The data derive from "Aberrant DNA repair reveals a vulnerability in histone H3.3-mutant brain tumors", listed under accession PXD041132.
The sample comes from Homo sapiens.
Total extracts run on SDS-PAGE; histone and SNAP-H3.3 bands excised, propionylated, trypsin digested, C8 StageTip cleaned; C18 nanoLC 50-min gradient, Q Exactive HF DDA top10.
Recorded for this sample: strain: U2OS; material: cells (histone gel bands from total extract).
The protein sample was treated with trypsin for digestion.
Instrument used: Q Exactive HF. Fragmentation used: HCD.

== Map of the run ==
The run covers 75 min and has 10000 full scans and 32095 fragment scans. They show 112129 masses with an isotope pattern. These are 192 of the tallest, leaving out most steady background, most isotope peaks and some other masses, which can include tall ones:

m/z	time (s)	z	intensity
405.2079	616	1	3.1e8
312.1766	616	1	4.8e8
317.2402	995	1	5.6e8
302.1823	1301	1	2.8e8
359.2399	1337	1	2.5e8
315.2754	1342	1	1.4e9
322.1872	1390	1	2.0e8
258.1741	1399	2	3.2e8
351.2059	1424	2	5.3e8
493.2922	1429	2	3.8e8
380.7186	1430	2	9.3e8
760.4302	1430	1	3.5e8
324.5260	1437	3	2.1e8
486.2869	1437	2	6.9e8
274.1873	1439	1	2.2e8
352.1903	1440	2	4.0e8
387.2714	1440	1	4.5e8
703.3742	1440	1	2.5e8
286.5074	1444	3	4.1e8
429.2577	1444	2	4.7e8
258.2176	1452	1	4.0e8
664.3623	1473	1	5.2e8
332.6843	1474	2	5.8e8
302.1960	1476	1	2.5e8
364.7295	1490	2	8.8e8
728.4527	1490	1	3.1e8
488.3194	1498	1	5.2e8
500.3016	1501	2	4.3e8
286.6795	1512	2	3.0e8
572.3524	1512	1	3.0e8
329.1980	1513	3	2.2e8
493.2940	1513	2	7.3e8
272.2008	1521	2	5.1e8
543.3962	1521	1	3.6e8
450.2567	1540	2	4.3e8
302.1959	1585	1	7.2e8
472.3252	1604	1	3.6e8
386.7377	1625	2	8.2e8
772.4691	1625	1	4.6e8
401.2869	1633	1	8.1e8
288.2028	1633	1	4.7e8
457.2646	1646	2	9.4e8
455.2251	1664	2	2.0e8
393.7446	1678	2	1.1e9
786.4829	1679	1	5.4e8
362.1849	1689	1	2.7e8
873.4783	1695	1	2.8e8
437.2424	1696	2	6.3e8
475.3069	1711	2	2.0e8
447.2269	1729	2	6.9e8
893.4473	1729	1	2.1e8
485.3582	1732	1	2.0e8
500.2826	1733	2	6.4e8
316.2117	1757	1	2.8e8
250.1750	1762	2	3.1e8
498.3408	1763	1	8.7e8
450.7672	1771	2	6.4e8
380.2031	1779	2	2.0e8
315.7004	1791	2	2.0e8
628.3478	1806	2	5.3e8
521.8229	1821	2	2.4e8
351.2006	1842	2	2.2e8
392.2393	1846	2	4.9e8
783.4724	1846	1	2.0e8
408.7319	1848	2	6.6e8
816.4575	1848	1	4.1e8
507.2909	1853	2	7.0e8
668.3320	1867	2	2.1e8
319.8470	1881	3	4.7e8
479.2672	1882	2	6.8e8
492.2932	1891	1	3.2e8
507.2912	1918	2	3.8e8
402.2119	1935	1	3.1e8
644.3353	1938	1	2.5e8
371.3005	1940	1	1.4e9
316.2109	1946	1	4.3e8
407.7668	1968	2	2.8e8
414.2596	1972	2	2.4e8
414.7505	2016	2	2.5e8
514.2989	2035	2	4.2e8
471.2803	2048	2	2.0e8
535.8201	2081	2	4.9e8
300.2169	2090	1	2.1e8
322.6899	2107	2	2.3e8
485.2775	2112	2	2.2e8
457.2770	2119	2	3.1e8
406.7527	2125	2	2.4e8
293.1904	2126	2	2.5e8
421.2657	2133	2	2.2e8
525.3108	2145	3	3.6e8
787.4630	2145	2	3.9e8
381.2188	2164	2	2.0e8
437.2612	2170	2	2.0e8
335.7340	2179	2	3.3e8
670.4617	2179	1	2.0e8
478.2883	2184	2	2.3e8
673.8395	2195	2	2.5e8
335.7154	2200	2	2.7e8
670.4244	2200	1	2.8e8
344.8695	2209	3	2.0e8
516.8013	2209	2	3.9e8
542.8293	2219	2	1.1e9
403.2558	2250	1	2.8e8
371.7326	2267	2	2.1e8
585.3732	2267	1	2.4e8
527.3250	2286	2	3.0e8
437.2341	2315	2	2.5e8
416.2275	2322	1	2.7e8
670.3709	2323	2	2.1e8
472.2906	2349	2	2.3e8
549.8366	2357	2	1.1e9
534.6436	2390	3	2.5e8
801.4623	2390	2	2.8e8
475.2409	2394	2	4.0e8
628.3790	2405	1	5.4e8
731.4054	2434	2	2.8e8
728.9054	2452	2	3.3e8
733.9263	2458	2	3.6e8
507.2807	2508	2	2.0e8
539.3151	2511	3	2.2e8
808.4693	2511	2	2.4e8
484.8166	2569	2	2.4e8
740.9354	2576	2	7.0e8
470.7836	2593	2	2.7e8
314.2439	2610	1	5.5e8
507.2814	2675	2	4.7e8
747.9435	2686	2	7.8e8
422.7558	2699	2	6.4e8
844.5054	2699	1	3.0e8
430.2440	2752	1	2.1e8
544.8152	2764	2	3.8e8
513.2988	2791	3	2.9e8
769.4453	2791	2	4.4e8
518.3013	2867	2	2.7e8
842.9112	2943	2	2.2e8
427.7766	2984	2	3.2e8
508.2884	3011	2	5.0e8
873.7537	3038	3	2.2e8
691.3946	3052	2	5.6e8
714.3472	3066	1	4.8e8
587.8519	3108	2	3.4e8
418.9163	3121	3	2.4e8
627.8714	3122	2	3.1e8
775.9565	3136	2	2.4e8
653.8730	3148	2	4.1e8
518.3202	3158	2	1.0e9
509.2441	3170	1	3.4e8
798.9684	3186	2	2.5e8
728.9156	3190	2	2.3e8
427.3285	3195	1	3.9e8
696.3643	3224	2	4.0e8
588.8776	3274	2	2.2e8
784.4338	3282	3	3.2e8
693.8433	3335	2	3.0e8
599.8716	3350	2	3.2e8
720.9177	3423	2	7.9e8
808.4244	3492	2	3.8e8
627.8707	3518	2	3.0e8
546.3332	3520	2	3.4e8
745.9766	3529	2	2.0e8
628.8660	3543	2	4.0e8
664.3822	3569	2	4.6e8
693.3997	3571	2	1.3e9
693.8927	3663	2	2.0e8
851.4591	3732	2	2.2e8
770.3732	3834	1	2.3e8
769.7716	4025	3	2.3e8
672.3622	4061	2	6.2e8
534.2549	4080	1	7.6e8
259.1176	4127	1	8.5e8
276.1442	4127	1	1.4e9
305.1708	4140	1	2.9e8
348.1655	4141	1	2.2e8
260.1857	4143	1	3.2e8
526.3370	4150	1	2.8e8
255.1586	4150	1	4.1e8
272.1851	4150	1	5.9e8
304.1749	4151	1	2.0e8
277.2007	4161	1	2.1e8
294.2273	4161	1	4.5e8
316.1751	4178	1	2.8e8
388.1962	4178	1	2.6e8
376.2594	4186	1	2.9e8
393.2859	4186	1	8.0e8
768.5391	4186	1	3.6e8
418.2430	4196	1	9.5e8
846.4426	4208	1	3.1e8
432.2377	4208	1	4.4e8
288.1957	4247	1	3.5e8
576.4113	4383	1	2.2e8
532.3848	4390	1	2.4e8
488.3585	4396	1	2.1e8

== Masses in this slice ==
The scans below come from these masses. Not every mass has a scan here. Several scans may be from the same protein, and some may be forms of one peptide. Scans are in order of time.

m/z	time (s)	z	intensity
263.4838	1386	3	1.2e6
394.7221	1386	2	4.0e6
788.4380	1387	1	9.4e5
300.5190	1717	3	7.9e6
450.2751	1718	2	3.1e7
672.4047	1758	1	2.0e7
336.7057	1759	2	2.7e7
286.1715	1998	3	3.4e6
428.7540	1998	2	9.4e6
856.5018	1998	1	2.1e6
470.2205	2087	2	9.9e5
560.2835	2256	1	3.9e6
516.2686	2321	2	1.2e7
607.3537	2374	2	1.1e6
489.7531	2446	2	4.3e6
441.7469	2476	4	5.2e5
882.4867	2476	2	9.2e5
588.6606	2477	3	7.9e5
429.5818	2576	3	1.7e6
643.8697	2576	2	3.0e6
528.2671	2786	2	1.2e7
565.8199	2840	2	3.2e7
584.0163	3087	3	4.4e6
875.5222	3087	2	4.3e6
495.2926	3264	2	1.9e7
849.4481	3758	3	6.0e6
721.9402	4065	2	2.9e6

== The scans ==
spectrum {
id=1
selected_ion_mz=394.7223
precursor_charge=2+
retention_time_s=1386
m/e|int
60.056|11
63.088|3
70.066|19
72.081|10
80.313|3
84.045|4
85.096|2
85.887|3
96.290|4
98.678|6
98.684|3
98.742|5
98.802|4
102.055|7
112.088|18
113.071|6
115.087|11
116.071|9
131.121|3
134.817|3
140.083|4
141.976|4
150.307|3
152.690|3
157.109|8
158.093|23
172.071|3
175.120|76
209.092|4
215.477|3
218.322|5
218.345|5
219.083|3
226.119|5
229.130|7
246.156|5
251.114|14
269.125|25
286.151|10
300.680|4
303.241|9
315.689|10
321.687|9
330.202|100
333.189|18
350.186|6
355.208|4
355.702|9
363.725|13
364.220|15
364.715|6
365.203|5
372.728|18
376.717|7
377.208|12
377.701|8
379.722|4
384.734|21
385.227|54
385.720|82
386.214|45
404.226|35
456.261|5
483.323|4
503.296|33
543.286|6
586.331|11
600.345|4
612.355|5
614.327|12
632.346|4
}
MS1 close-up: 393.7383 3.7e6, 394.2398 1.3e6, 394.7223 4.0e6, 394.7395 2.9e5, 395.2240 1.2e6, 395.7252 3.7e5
Possible identities:
- ERVASAR [99%]
Interpreted peaks:
immonium V	72.08
immonium E-H2O	84.05
a1	102.06
immonium R-NH3	112.09
y1-H2O	157.11
y1-NH3	158.09
y1	175.12
y2-NH3	229.13
y2	246.16
b2-NH3	269.13
b2	286.15
y6-NH3^2	321.69
y6^2	330.20
y3	333.19
prec-H2O^2	385.72
prec-NH3^2	386.21
y4	404.23
b4	456.26
y5	503.30
b5	543.29
a6	586.33
b6	614.33

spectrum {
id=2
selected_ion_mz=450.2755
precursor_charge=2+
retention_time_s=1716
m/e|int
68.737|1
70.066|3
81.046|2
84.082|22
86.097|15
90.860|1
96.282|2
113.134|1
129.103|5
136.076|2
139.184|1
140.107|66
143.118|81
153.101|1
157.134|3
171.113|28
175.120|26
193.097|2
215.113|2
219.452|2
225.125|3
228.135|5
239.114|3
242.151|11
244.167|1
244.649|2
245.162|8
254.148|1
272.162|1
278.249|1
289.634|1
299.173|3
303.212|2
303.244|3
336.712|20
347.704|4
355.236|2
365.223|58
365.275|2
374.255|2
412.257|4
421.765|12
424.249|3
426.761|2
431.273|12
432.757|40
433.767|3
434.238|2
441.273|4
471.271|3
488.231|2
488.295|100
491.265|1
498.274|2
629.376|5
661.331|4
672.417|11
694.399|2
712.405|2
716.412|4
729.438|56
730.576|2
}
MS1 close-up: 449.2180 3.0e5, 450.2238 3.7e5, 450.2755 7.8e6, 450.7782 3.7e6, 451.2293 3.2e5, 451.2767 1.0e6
Possible identities:
- GLGK[Propionyl]GGAKR [90%]
Interpreted peaks:
immonium K-NH3	84.08
immonium L/I	86.10
a2	143.12
b2-H2O	153.10
b2	171.11
y1	175.12
b3	228.14
GK[Propionyl] internal	242.15
y5^2	244.65
b7^2	299.17
y2	303.21
y6^2	336.71
LGK[Propionyl] internal	355.24
y7^2	365.22
y3	374.26
b4	412.26
y8^2	421.77
y4	431.27
prec-H2O^2	441.27
y5-NH3	471.27
y5	488.30
y6	672.42
y7-NH3	712.41
y7	729.44

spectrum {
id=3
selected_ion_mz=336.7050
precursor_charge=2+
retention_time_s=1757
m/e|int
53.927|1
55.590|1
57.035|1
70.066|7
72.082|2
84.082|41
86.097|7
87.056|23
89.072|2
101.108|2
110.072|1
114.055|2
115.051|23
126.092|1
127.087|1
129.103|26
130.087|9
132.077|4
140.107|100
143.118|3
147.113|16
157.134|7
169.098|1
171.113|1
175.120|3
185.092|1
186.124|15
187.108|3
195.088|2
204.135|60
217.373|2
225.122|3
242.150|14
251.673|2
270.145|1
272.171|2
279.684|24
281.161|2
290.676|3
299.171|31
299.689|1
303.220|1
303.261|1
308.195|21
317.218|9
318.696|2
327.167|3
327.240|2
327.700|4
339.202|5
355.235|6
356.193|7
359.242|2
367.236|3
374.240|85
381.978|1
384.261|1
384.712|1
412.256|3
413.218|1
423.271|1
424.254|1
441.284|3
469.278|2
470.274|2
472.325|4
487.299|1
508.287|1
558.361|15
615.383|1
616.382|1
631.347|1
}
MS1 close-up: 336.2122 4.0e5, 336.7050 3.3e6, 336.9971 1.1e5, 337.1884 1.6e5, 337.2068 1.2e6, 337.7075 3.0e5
Possible identities:
- GGK[Propionyl]GLGK [90%]
Interpreted peaks:
immonium K-NH3	84.08
immonium L/I	86.10
a2	87.06
immonium K	101.11
b2	115.05
y1-H2O	129.10
y1-NH3	130.09
GL-CO internal	143.12
y1	147.11
GL internal	171.11
y2-H2O	186.12
y2-NH3	187.11
y2	204.14
GK[Propionyl] internal	242.15
y5^2	279.68
b3-H2O	281.16
b3	299.17
y6^2	308.20
y3	317.22
prec-H2O^2	327.70
K[Propionyl]GL internal	355.24
b4	356.19
y4	374.24
GK[Propionyl]GL internal	412.26
a5	441.28
b5	469.28
b6-H2O	508.29
y5	558.36
y6	615.38

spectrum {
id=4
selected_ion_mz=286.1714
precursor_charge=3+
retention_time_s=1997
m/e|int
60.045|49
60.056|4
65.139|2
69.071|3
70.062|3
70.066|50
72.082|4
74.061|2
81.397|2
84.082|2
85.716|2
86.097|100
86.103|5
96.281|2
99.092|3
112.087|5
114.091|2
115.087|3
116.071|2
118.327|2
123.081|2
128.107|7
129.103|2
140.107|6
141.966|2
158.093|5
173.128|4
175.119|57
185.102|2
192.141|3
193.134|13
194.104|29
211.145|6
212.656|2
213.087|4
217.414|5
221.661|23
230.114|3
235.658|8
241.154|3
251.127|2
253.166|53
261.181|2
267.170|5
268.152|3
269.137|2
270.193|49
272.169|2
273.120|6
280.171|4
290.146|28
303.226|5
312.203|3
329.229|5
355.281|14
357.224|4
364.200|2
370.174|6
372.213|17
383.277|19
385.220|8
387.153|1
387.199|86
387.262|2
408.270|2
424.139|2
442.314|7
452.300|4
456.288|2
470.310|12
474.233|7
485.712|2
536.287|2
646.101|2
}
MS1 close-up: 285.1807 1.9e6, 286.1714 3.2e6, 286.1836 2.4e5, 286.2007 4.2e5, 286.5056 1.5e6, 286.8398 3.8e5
Possible identities:
- LRISPDR [99%]
Interpreted peaks:
immonium S	60.05
immonium P	70.07
immonium L/I	86.10
immonium R-NH3	112.09
y1-NH3	158.09
y1	175.12
b3^2	192.14
y3^2	194.10
PD internal	213.09
b4^2	235.66
b2-NH3	253.17
b2	270.19
y2-NH3	273.12
prec-H2O^3	280.17
y2	290.15
a3	355.28
RIS internal	357.22
y3-NH3	370.17
y6^2	372.21
b3	383.28
y3	387.20
a4	442.31
b4-H2O	452.30
b4	470.31
y4	474.23

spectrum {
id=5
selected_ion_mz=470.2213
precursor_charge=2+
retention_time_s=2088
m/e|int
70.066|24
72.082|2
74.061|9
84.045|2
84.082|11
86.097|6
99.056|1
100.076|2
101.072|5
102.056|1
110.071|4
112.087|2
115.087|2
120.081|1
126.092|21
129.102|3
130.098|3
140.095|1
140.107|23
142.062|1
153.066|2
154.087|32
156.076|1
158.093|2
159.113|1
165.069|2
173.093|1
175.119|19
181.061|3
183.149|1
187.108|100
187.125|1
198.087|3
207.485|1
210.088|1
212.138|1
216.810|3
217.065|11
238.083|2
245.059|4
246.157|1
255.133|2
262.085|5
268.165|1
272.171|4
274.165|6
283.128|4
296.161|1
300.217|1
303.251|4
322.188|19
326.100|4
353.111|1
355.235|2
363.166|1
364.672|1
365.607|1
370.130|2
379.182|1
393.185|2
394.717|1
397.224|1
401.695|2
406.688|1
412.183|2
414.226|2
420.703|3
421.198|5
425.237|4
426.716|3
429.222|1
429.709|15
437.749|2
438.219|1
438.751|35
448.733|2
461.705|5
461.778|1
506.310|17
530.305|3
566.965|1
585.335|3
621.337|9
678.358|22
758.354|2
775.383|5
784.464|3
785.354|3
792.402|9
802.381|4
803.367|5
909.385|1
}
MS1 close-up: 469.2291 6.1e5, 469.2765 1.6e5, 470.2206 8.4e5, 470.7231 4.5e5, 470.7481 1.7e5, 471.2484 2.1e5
Possible identities:
- M[Oxidation]NGDK[Propionyl]FR [90%]
Interpreted peaks:
immonium R-NH3	112.09
immonium F	120.08
y1-NH3	158.09
y1	175.12
b2-CH4SO	198.09
b2-NH3	245.06
b2	262.09
y2	322.19
prec-NH3^2	461.71
y3	506.31
y4	621.34
y5	678.36
y6	792.40

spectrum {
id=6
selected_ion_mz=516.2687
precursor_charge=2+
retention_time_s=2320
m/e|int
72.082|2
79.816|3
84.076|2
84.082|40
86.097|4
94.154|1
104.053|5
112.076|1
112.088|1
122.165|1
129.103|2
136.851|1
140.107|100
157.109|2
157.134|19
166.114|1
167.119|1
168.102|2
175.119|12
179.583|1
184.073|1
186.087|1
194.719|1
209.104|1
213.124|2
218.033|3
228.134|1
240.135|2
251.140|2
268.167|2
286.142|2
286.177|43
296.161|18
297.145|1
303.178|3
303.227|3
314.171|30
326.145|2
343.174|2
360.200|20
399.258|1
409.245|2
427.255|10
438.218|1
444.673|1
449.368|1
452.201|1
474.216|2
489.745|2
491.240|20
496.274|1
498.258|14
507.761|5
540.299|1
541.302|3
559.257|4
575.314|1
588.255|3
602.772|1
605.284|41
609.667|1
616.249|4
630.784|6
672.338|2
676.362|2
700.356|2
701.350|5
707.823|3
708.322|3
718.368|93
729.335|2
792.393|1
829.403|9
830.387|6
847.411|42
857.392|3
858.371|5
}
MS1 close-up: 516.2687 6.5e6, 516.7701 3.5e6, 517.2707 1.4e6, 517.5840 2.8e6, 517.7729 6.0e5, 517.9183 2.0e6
Possible identities:
- [Propionyl]-KELNMGQR [45%]
- K[Propionyl]ELNMGQR [45%]
Interpreted peaks, taking the likeliest candidate:
immonium K-NH3	84.08
immonium L/I	86.10
immonium M	104.05
immonium R-NH3	112.09
y1-H2O	157.11
a1	157.13
y1	175.12
GQ internal	186.09
LN internal	228.13
a2	286.18
b2-H2O	296.16
b2-NH3	297.15
y2	303.18
b2	314.17
y3-NH3	343.17
y3	360.20
a3	399.26
b3-H2O	409.25
b3	427.26
y4-NH3	474.22
y4	491.24
prec-NH3^2	507.76
b4	541.30
y5-NH3	588.26
y5	605.28
b5	672.34
y6	718.37
y7-H2O	829.40
y7-NH3	830.39
y7	847.41

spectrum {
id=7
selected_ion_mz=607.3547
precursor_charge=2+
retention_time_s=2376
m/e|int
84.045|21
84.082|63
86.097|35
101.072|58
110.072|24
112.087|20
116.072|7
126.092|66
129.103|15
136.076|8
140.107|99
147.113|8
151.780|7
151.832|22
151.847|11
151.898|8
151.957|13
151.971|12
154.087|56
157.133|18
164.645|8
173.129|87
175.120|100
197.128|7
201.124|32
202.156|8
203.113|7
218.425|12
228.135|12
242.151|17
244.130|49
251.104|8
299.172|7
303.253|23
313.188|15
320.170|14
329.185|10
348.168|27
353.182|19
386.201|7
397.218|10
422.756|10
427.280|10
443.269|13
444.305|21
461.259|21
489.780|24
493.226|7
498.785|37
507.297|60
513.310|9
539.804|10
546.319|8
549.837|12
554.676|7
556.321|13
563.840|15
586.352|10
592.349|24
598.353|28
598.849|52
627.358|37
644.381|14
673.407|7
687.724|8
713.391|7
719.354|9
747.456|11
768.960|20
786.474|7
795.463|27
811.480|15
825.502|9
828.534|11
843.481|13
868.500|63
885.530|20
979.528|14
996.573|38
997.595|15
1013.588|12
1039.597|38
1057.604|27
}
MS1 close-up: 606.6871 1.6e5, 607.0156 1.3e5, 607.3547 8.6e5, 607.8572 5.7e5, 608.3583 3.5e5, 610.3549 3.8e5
Possible identities:
- SLQGK[Propionyl]AELRR [90%]
Interpreted peaks:
immonium E-H2O	84.05
immonium L/I	86.10
immonium Q	101.07
immonium R-NH3	112.09
a2	173.13
y1	175.12
b2	201.12
LQ internal	242.15
LQG internal	299.17
GK[Propionyl]A internal	313.19
b3	329.19
b4	386.20
y3-NH3	427.28
y7^2	443.27
y3	444.31
y8-NH3^2	498.79
y8^2	507.30
y4-NH3	556.32
y9^2	563.84
prec-H2O^2	598.35
prec-NH3^2	598.85
y5-NH3	627.36
y5	644.38
y6-NH3	811.48
y7-NH3	868.50
y7	885.53
y8	1013.59
b9	1039.60

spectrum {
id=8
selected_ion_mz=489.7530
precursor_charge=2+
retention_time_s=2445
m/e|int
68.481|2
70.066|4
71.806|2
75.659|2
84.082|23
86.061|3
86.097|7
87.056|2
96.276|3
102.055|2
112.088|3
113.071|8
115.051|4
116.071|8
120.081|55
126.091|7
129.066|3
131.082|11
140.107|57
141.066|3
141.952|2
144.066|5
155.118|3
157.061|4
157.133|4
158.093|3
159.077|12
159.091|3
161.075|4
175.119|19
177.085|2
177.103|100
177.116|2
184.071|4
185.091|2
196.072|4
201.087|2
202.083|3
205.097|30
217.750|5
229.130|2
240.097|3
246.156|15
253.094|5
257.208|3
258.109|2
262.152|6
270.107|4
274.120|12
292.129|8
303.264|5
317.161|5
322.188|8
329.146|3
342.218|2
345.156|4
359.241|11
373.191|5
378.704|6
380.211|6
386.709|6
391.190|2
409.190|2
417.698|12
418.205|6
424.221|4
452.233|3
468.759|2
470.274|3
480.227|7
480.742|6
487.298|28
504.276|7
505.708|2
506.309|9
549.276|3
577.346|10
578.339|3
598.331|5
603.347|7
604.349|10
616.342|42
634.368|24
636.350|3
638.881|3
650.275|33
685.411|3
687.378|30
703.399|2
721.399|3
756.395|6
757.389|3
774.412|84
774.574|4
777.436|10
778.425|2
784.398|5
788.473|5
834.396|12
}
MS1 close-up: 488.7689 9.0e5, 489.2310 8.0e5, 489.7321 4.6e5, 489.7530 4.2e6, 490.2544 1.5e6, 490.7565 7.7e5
Possible identities:
- GFSAEQIAR [99%]
Interpreted peaks:
immonium L/I	86.10
immonium E	102.06
immonium R-NH3	112.09
immonium F	120.08
SA-CO internal	131.08
SA-H2O internal	141.07
y1-NH3	158.09
SA internal	159.08
y1	175.12
a2	177.10
AE internal	201.09
b2	205.10
y2-NH3	229.13
EQ-H2O internal	240.10
y2	246.16
EQ internal	258.11
b3-H2O	274.12
b3	292.13
AEQ internal	329.15
b4-H2O	345.16
y3	359.24
y7-H2O^2	378.70
y8-H2O^2	452.23
y4-NH3	470.27
y4	487.30
y5-H2O	598.33
y5	616.34
y6	687.38
y7-H2O	756.40
y7-NH3	757.39
y7	774.41

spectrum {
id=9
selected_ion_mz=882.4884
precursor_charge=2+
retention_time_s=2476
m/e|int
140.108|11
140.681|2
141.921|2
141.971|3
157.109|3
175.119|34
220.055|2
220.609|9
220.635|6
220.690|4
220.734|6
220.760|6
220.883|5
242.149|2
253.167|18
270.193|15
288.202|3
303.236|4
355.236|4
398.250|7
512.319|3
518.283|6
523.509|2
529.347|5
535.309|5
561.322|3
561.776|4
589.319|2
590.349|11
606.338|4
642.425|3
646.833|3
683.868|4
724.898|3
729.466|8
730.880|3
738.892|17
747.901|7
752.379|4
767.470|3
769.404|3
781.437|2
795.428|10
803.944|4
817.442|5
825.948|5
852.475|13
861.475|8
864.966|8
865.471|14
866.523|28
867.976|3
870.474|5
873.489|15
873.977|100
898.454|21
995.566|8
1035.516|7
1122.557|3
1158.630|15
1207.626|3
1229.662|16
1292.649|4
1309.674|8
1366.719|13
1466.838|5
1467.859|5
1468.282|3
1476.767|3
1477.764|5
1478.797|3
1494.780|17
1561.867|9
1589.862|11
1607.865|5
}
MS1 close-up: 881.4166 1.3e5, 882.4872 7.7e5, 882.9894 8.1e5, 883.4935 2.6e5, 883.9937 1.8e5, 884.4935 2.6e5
Possible identities:
- LRQHAYEHSLGK[Propionyl]LR [90%]
Interpreted peaks:
y1-H2O	157.11
y1	175.12
GK[Propionyl] internal	242.15
b2-NH3	253.17
b2	270.19
y2	288.20
LGK[Propionyl] internal	355.24
b3	398.25
y4-NH3	512.32
b4-NH3	518.28
y4	529.35
b4	535.31
b9^2	561.78
b5-NH3	589.32
b5	606.34
y5	642.43
b11^2	646.83
y11^2	683.87
y6	729.47
b12^2	738.89
y12^2	747.90
b6-NH3	752.38
b6	769.40
b13^2	795.43
y13-NH3^2	817.44
y13^2	825.95
y7	866.52
prec-H2O^2	873.49
prec-NH3^2	873.98
b7	898.45
y8	995.57
b8	1035.52
b9	1122.56
y9	1158.63
y10	1229.66
b11	1292.65
y11	1366.72
b12	1476.77
y12-NH3	1477.76
y12	1494.78
a13	1561.87
b13	1589.86

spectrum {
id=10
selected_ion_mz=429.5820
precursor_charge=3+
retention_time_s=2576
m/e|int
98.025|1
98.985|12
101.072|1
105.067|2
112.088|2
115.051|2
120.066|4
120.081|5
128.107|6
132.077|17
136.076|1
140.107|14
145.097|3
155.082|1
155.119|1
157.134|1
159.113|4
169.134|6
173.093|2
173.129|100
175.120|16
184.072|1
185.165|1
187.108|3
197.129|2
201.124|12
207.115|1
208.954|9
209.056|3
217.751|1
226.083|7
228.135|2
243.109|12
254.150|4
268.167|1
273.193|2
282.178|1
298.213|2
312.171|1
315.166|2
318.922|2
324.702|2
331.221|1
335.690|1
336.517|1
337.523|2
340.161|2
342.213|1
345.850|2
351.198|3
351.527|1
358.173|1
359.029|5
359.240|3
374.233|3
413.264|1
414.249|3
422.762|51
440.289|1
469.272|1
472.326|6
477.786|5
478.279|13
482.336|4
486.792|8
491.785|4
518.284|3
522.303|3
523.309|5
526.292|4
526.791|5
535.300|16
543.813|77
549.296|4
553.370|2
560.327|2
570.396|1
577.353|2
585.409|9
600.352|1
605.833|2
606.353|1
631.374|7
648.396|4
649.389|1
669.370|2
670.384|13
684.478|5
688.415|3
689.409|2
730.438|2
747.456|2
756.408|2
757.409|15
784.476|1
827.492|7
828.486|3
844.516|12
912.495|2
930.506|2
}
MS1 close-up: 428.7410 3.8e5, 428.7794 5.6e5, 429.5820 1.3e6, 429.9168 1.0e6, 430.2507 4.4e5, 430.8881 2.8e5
Possible identities:
- SINQPVAFVRR [99%]
Interpreted peaks:
immonium Q	101.07
immonium R-NH3	112.09
immonium F	120.08
PV-CO internal	169.13
a2	173.13
y1	175.12
PV internal	197.13
b2	201.12
IN internal	228.14
NQ internal	243.11
PVA internal	268.17
b3	315.17
y5^2	324.70
y2	331.22
NQP internal	340.16
y6^2	374.23
y3-NH3	413.26
y7-NH3^2	414.25
y7^2	422.76
y8-NH3^2	478.28
y8^2	486.79
y9-NH3^2	535.30
y9^2	543.81
y4-NH3	560.33
y4	577.35
y10^2	600.35
y5-NH3	631.37
y5	648.40
y6-NH3	730.44
y6	747.46
y7-NH3	827.49
y7	844.52

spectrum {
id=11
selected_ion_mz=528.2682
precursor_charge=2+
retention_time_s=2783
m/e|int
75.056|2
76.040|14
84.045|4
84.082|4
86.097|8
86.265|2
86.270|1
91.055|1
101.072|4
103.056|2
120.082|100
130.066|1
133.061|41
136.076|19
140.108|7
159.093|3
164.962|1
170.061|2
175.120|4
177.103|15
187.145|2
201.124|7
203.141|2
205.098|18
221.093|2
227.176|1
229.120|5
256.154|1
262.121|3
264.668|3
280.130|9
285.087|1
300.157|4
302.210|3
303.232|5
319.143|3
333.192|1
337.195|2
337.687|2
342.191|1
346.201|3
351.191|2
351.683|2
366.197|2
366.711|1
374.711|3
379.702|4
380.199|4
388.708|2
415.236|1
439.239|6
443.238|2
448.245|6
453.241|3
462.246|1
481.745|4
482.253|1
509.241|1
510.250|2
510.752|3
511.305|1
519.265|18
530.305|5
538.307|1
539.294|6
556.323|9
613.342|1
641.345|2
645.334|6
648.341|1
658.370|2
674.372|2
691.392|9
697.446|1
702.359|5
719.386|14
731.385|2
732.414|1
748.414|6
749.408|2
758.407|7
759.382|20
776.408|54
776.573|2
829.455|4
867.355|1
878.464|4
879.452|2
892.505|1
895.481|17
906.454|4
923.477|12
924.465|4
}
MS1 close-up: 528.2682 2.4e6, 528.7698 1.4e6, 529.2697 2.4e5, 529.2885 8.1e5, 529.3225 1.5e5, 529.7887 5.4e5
Possible identities:
- QGRTLYGFGG [99%]
Interpreted peaks:
y1	76.04
immonium Q-NH3	84.05
immonium L/I	86.10
a1	101.07
immonium F	120.08
y2	133.06
immonium Y	136.08
GF-CO internal	177.10
GF internal	205.10
YG internal	221.09
y3-H2O	262.12
y3	280.13
y4-H2O	319.14
b3	342.19
b6-H2O^2	351.19
b6-NH3^2	351.68
b7-H2O^2	379.70
b7-NH3^2	380.20
b7^2	388.71
b4	443.24
b8-H2O^2	453.24
b8^2	462.25
b9-H2O^2	481.75
prec-H2O^2	519.27
b5-H2O	538.31
b5-NH3	539.29
b5	556.32
a6	691.39
b6-NH3	702.36
b6	719.39
a7	748.41
b7-NH3	759.38
b7	776.41
a8	895.48
b8-NH3	906.45
b8	923.48

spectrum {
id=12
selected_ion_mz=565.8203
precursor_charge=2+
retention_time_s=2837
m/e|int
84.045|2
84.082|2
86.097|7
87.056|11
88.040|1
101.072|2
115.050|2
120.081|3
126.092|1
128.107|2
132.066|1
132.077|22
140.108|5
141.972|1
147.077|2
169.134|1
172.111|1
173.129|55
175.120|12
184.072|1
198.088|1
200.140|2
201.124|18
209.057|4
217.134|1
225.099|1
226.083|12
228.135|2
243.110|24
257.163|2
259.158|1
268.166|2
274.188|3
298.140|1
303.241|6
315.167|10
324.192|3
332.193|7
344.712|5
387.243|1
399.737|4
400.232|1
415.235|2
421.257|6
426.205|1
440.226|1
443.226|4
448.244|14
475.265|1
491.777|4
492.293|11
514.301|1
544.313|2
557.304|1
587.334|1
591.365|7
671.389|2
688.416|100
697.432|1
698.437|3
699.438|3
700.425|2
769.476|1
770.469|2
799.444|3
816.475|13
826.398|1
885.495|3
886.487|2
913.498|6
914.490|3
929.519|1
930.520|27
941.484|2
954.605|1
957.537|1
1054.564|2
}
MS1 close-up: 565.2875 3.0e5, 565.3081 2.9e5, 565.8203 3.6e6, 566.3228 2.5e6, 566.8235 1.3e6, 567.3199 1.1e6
Relative to scan 10, this peptide measures about 156.10 Da lighter. Recurring here: that scan's b2, b3 and y1. Moved by the same mass, divided by the ion's charge: scan 10's y4 to 421.26 (y3 here), y5 to 492.29 (y4 here), y6 to 591.37 (y5 here), y7 to 688.42 (y6 here), y7^2 to 344.71 (y6^2 here).
Possible identities:
- SINQPVAFVR [99%]
Interpreted peaks:
immonium Q-NH3	84.05
immonium L/I	86.10
immonium N	87.06
immonium Q	101.07
immonium F	120.08
a2	173.13
y1	175.12
IN-CO internal	200.14
b2	201.12
IN internal	228.14
NQ internal	243.11
y2-NH3	257.16
PVA internal	268.17
y2	274.19
b3-NH3	298.14
b3	315.17
y6^2	344.71
y7-NH3^2	400.23
PVAF internal	415.24
y3	421.26
b4	443.23
y4-NH3	475.27
y4	492.29
PVAFV internal	514.30
prec-NH3^2	557.30
y5	591.37
y6-NH3	671.39
y6	688.42
y7-NH3	799.44
y7	816.48
y8-NH3	913.50
y8	930.52

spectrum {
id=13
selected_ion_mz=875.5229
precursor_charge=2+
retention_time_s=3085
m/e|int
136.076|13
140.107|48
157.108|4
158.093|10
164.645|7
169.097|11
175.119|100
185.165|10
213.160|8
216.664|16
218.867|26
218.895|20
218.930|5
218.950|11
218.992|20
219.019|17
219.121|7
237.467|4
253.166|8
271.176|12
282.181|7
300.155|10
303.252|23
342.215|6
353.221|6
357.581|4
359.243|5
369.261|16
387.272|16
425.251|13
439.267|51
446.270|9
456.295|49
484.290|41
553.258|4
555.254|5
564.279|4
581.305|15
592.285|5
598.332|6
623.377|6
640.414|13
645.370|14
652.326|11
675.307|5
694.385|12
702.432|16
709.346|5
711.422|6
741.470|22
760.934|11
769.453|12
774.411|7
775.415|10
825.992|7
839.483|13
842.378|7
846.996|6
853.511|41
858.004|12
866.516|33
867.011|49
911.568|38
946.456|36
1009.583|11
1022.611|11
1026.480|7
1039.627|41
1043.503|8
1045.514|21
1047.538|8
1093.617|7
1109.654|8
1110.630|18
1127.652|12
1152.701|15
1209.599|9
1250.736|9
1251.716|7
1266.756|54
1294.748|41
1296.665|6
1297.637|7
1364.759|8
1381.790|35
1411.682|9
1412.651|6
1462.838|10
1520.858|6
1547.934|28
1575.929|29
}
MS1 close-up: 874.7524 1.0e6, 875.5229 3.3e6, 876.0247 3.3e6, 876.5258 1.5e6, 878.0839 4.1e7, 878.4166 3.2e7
Possible identities:
- VLRDNIQGITK[Propionyl]PAIR [90%]
Interpreted peaks:
y1-H2O	157.11
y1-NH3	158.09
PA internal	169.10
y1	175.12
a2	185.17
b2	213.16
y2-NH3	271.18
K[Propionyl]P internal	282.18
y3-NH3	342.22
K[Propionyl]PA internal	353.22
y3	359.24
b3	369.26
y4-NH3	439.27
y4	456.30
b4	484.29
b5-NH3	581.31
b5	598.33
y5-NH3	623.38
y5	640.41
b6-NH3	694.39
b6	711.42
y6	741.47
y13-NH3^2	760.93
y13^2	769.45
y14^2	825.99
b7	839.48
prec-H2O^2	866.52
prec-NH3^2	867.01
y8	911.57
b9	1009.58
y9-NH3	1022.61
y9	1039.63
b10-NH3	1093.62
b10	1110.63
y10	1152.70
y11	1266.76
b11	1294.75
y12-NH3	1364.76
y12	1381.79
b13	1462.84
y13-NH3	1520.86
a14	1547.93
b14	1575.93

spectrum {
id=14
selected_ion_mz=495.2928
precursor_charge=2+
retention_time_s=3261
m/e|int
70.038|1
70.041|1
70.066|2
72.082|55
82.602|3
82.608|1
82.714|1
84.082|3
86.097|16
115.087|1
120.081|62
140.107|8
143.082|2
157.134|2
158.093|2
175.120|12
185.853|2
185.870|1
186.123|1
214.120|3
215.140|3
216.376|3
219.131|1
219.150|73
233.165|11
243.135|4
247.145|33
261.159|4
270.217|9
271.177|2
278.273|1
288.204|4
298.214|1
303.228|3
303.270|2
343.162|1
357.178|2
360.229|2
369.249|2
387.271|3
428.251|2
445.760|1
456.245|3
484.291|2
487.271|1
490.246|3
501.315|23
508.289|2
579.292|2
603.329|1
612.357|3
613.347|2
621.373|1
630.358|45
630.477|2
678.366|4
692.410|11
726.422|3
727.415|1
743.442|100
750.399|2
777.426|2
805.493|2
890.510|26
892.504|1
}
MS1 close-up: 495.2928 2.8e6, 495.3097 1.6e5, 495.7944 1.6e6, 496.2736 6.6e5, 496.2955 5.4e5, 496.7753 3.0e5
Possible identities:
- VFLENVIR [99%]
Interpreted peaks:
immonium V	72.08
immonium L/I	86.10
immonium F	120.08
y1-NH3	158.09
y1	175.12
NV-CO internal	186.12
NV internal	214.12
LE-CO internal	215.14
a2	219.15
FL-CO internal	233.17
LE internal	243.14
b2	247.15
FL internal	261.16
y2-NH3	271.18
y2	288.20
ENV internal	343.16
LEN internal	357.18
b3	360.23
y3	387.27
y7^2	445.76
LENV internal	456.25
y4-NH3	484.29
y4	501.32
y5	630.36
y6-NH3	726.42
y6	743.44
y7	890.51

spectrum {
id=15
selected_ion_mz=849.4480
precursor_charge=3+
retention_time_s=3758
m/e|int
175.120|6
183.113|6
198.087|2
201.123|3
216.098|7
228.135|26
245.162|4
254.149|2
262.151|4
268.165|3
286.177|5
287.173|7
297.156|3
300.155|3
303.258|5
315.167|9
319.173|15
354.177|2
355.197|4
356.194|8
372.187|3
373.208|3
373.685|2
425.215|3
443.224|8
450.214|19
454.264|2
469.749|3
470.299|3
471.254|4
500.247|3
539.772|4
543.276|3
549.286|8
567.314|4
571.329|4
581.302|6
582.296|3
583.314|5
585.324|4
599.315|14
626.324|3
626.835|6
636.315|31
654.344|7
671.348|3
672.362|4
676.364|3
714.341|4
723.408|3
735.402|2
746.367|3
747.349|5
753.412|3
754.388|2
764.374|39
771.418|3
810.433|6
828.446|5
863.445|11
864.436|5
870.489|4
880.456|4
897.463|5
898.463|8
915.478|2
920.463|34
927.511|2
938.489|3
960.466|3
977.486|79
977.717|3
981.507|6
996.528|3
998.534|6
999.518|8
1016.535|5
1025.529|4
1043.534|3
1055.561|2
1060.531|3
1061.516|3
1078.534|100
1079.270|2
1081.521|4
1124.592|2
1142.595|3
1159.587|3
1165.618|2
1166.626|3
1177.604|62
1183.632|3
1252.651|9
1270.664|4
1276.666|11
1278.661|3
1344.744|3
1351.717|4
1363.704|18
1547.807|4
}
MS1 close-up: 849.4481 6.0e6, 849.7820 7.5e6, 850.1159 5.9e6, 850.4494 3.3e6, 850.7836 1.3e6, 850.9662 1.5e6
Possible identities:
- GAVQSGVDK[Propionyl]TK[Propionyl]SVVTGGVQSVMGSR [90%]
Interpreted peaks:
y1	175.12
VT-H2O internal	183.11
QS-H2O internal	198.09
VT internal	201.12
QS internal	216.10
b3	228.14
y2	262.15
K[Propionyl]T-H2O internal	268.17
K[Propionyl]T internal	286.18
VQS-H2O internal	297.16
DK[Propionyl] internal	300.16
VQS internal	315.17
y3	319.17
TK[Propionyl]S-H2O internal	355.20
b4	356.19
VQSG internal	372.19
TK[Propionyl]S internal	373.21
y7-H2O^2	373.69
b5-H2O	425.22
b5	443.22
y4	450.21
K[Propionyl]TK[Propionyl] internal	470.30
b6	500.25
y11^2	539.77
y5	549.29
b7-H2O	581.30
b11-H2O^2	583.31
DK[Propionyl]TK[Propionyl] internal	585.32
b7	599.32
b12-H2O^2	626.84
y6	636.32
b13-H2O^2	676.36
b8	714.34
y7-H2O	746.37
y7-NH3	747.35
y7	764.37
y8	863.45
b9-H2O	880.46
b9	898.46
y9	920.46
y10-NH3	960.47
y10	977.49
b10-H2O	981.51
b10	999.52
y11-H2O	1060.53
y11-NH3	1061.52
y11	1078.53
y12-H2O	1159.59
b11-H2O	1165.62
b11-H2O iso1	1166.63
y12	1177.60
b11	1183.63
b12-H2O	1252.65
b12	1270.66
y13	1276.67
b13-H2O	1351.72
y14	1363.70

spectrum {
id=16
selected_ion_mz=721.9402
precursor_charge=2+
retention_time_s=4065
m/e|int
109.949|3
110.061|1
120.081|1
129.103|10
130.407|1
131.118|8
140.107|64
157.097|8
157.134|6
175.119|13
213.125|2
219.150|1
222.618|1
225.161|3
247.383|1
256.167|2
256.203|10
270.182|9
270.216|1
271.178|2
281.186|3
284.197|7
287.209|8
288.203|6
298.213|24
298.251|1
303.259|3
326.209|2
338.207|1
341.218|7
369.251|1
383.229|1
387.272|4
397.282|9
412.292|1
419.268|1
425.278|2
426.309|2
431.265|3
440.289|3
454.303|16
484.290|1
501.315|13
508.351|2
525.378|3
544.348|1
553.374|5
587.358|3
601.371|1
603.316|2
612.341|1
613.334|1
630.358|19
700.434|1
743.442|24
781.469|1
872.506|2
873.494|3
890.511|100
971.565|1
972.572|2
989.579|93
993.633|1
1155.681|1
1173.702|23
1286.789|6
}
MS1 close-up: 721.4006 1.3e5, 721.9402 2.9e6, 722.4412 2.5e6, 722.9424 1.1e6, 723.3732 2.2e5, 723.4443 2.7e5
Compared with scan 14, this peptide measures about 453.29 Da heavier. Recurring here: scan 14's y1, y2, y3, y4, y5, y6 and y7. Shifted by that mass: that scan's b2 to 700.43 (b6 here).
Possible identities:
- GVLK[Propionyl]VFLENVIR [90%]
Interpreted peaks:
immonium F	120.08
a2	129.10
b2	157.10
y1	175.12
K[Propionyl]V-CO internal	256.20
b3	270.18
LK[Propionyl]-CO internal	270.22
y2-NH3	271.18
K[Propionyl]V internal	284.20
y2	288.20
LK[Propionyl] internal	298.21
y3	387.27
VLK[Propionyl] internal	397.28
a4	426.31
K[Propionyl]VF internal	431.27
b4	454.30
y4-NH3	484.29
y4	501.32
a5	525.38
LK[Propionyl]VF internal	544.35
b5	553.37
y9^2	587.36
y5-NH3	613.33
y5	630.36
b6	700.43
y6	743.44
y7-H2O	872.51
y7	890.51
y8-H2O	971.57
y8	989.58
b10	1155.68
y9	1173.70
y10	1286.79

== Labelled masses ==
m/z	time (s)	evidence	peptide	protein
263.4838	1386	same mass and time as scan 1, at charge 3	ERVASAR	PLIN3
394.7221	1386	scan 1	ERVASAR	PLIN3
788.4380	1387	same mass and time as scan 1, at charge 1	ERVASAR	PLIN3
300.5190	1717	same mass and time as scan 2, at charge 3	GLGK[Propionyl]GGAKR	H4C1
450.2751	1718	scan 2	GLGK[Propionyl]GGAKR	H4C1
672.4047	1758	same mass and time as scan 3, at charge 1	GGK[Propionyl]GLGK	H4C1
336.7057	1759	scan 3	GGK[Propionyl]GLGK	H4C1
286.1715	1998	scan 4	LRISPDR	MIF
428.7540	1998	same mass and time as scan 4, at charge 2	LRISPDR	MIF
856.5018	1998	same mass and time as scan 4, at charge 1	LRISPDR	MIF
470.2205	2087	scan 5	M[Oxidation]NGDK[Propionyl]FR	MAGT1 (or a close relative)
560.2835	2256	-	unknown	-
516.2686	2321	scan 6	[Propionyl]-KELNMGQR (site uncertain)	ACADM
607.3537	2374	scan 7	SLQGK[Propionyl]AELRR	DHODH
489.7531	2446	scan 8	GFSAEQIAR	MAGT1
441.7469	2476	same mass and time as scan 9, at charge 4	LRQHAYEHSLGK[Propionyl]LR	PLIN3
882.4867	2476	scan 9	LRQHAYEHSLGK[Propionyl]LR	PLIN3
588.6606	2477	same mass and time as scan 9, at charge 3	LRQHAYEHSLGK[Propionyl]LR	PLIN3
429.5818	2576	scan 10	SINQPVAFVRR	SLIRP
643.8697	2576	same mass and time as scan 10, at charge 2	SINQPVAFVRR	SLIRP
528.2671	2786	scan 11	QGRTLYGFGG	H4C1
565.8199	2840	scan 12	SINQPVAFVR	SLIRP
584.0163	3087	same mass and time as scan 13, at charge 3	VLRDNIQGITK[Propionyl]PAIR	H4C1
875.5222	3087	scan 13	VLRDNIQGITK[Propionyl]PAIR	H4C1
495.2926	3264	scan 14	VFLENVIR	H4C1
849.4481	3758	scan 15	GAVQSGVDK[Propionyl]TK[Propionyl]SVVTGGVQSVMGSR	PLIN3
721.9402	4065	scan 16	GVLK[Propionyl]VFLENVIR	H4C1

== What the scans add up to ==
- Scans 1, 9 and 15: 3 peptides of Perilipin-3 (PLIN3, O60664). These scans cover residues 156-180, 246-259 and 392-398 of its 434 residues.
- Scans 2, 3, 11, 13, 14 and 16: 6 peptides of Histone H4 (H4C1, P62805). These scans cover residues 7-18, 22-36, 57-68 and 94-103 of its 103 residues.
- Scans 5 and 8: 2 peptides of Dolichyl-diphosphooligosaccharide--protein glycosyltransferase subunit MAGT1 (MAGT1, Q9H0U3). These scans cover residues 56-62 and 160-168 of its 335 residues. 1 of the peptides could also come from a close relative.
- Scans 10 and 12: 2 peptides of SRA stem-loop-interacting RNA-binding protein, mitochondrial (SLIRP, Q9GZT3). These scans cover residues 15-25 of its 109 residues.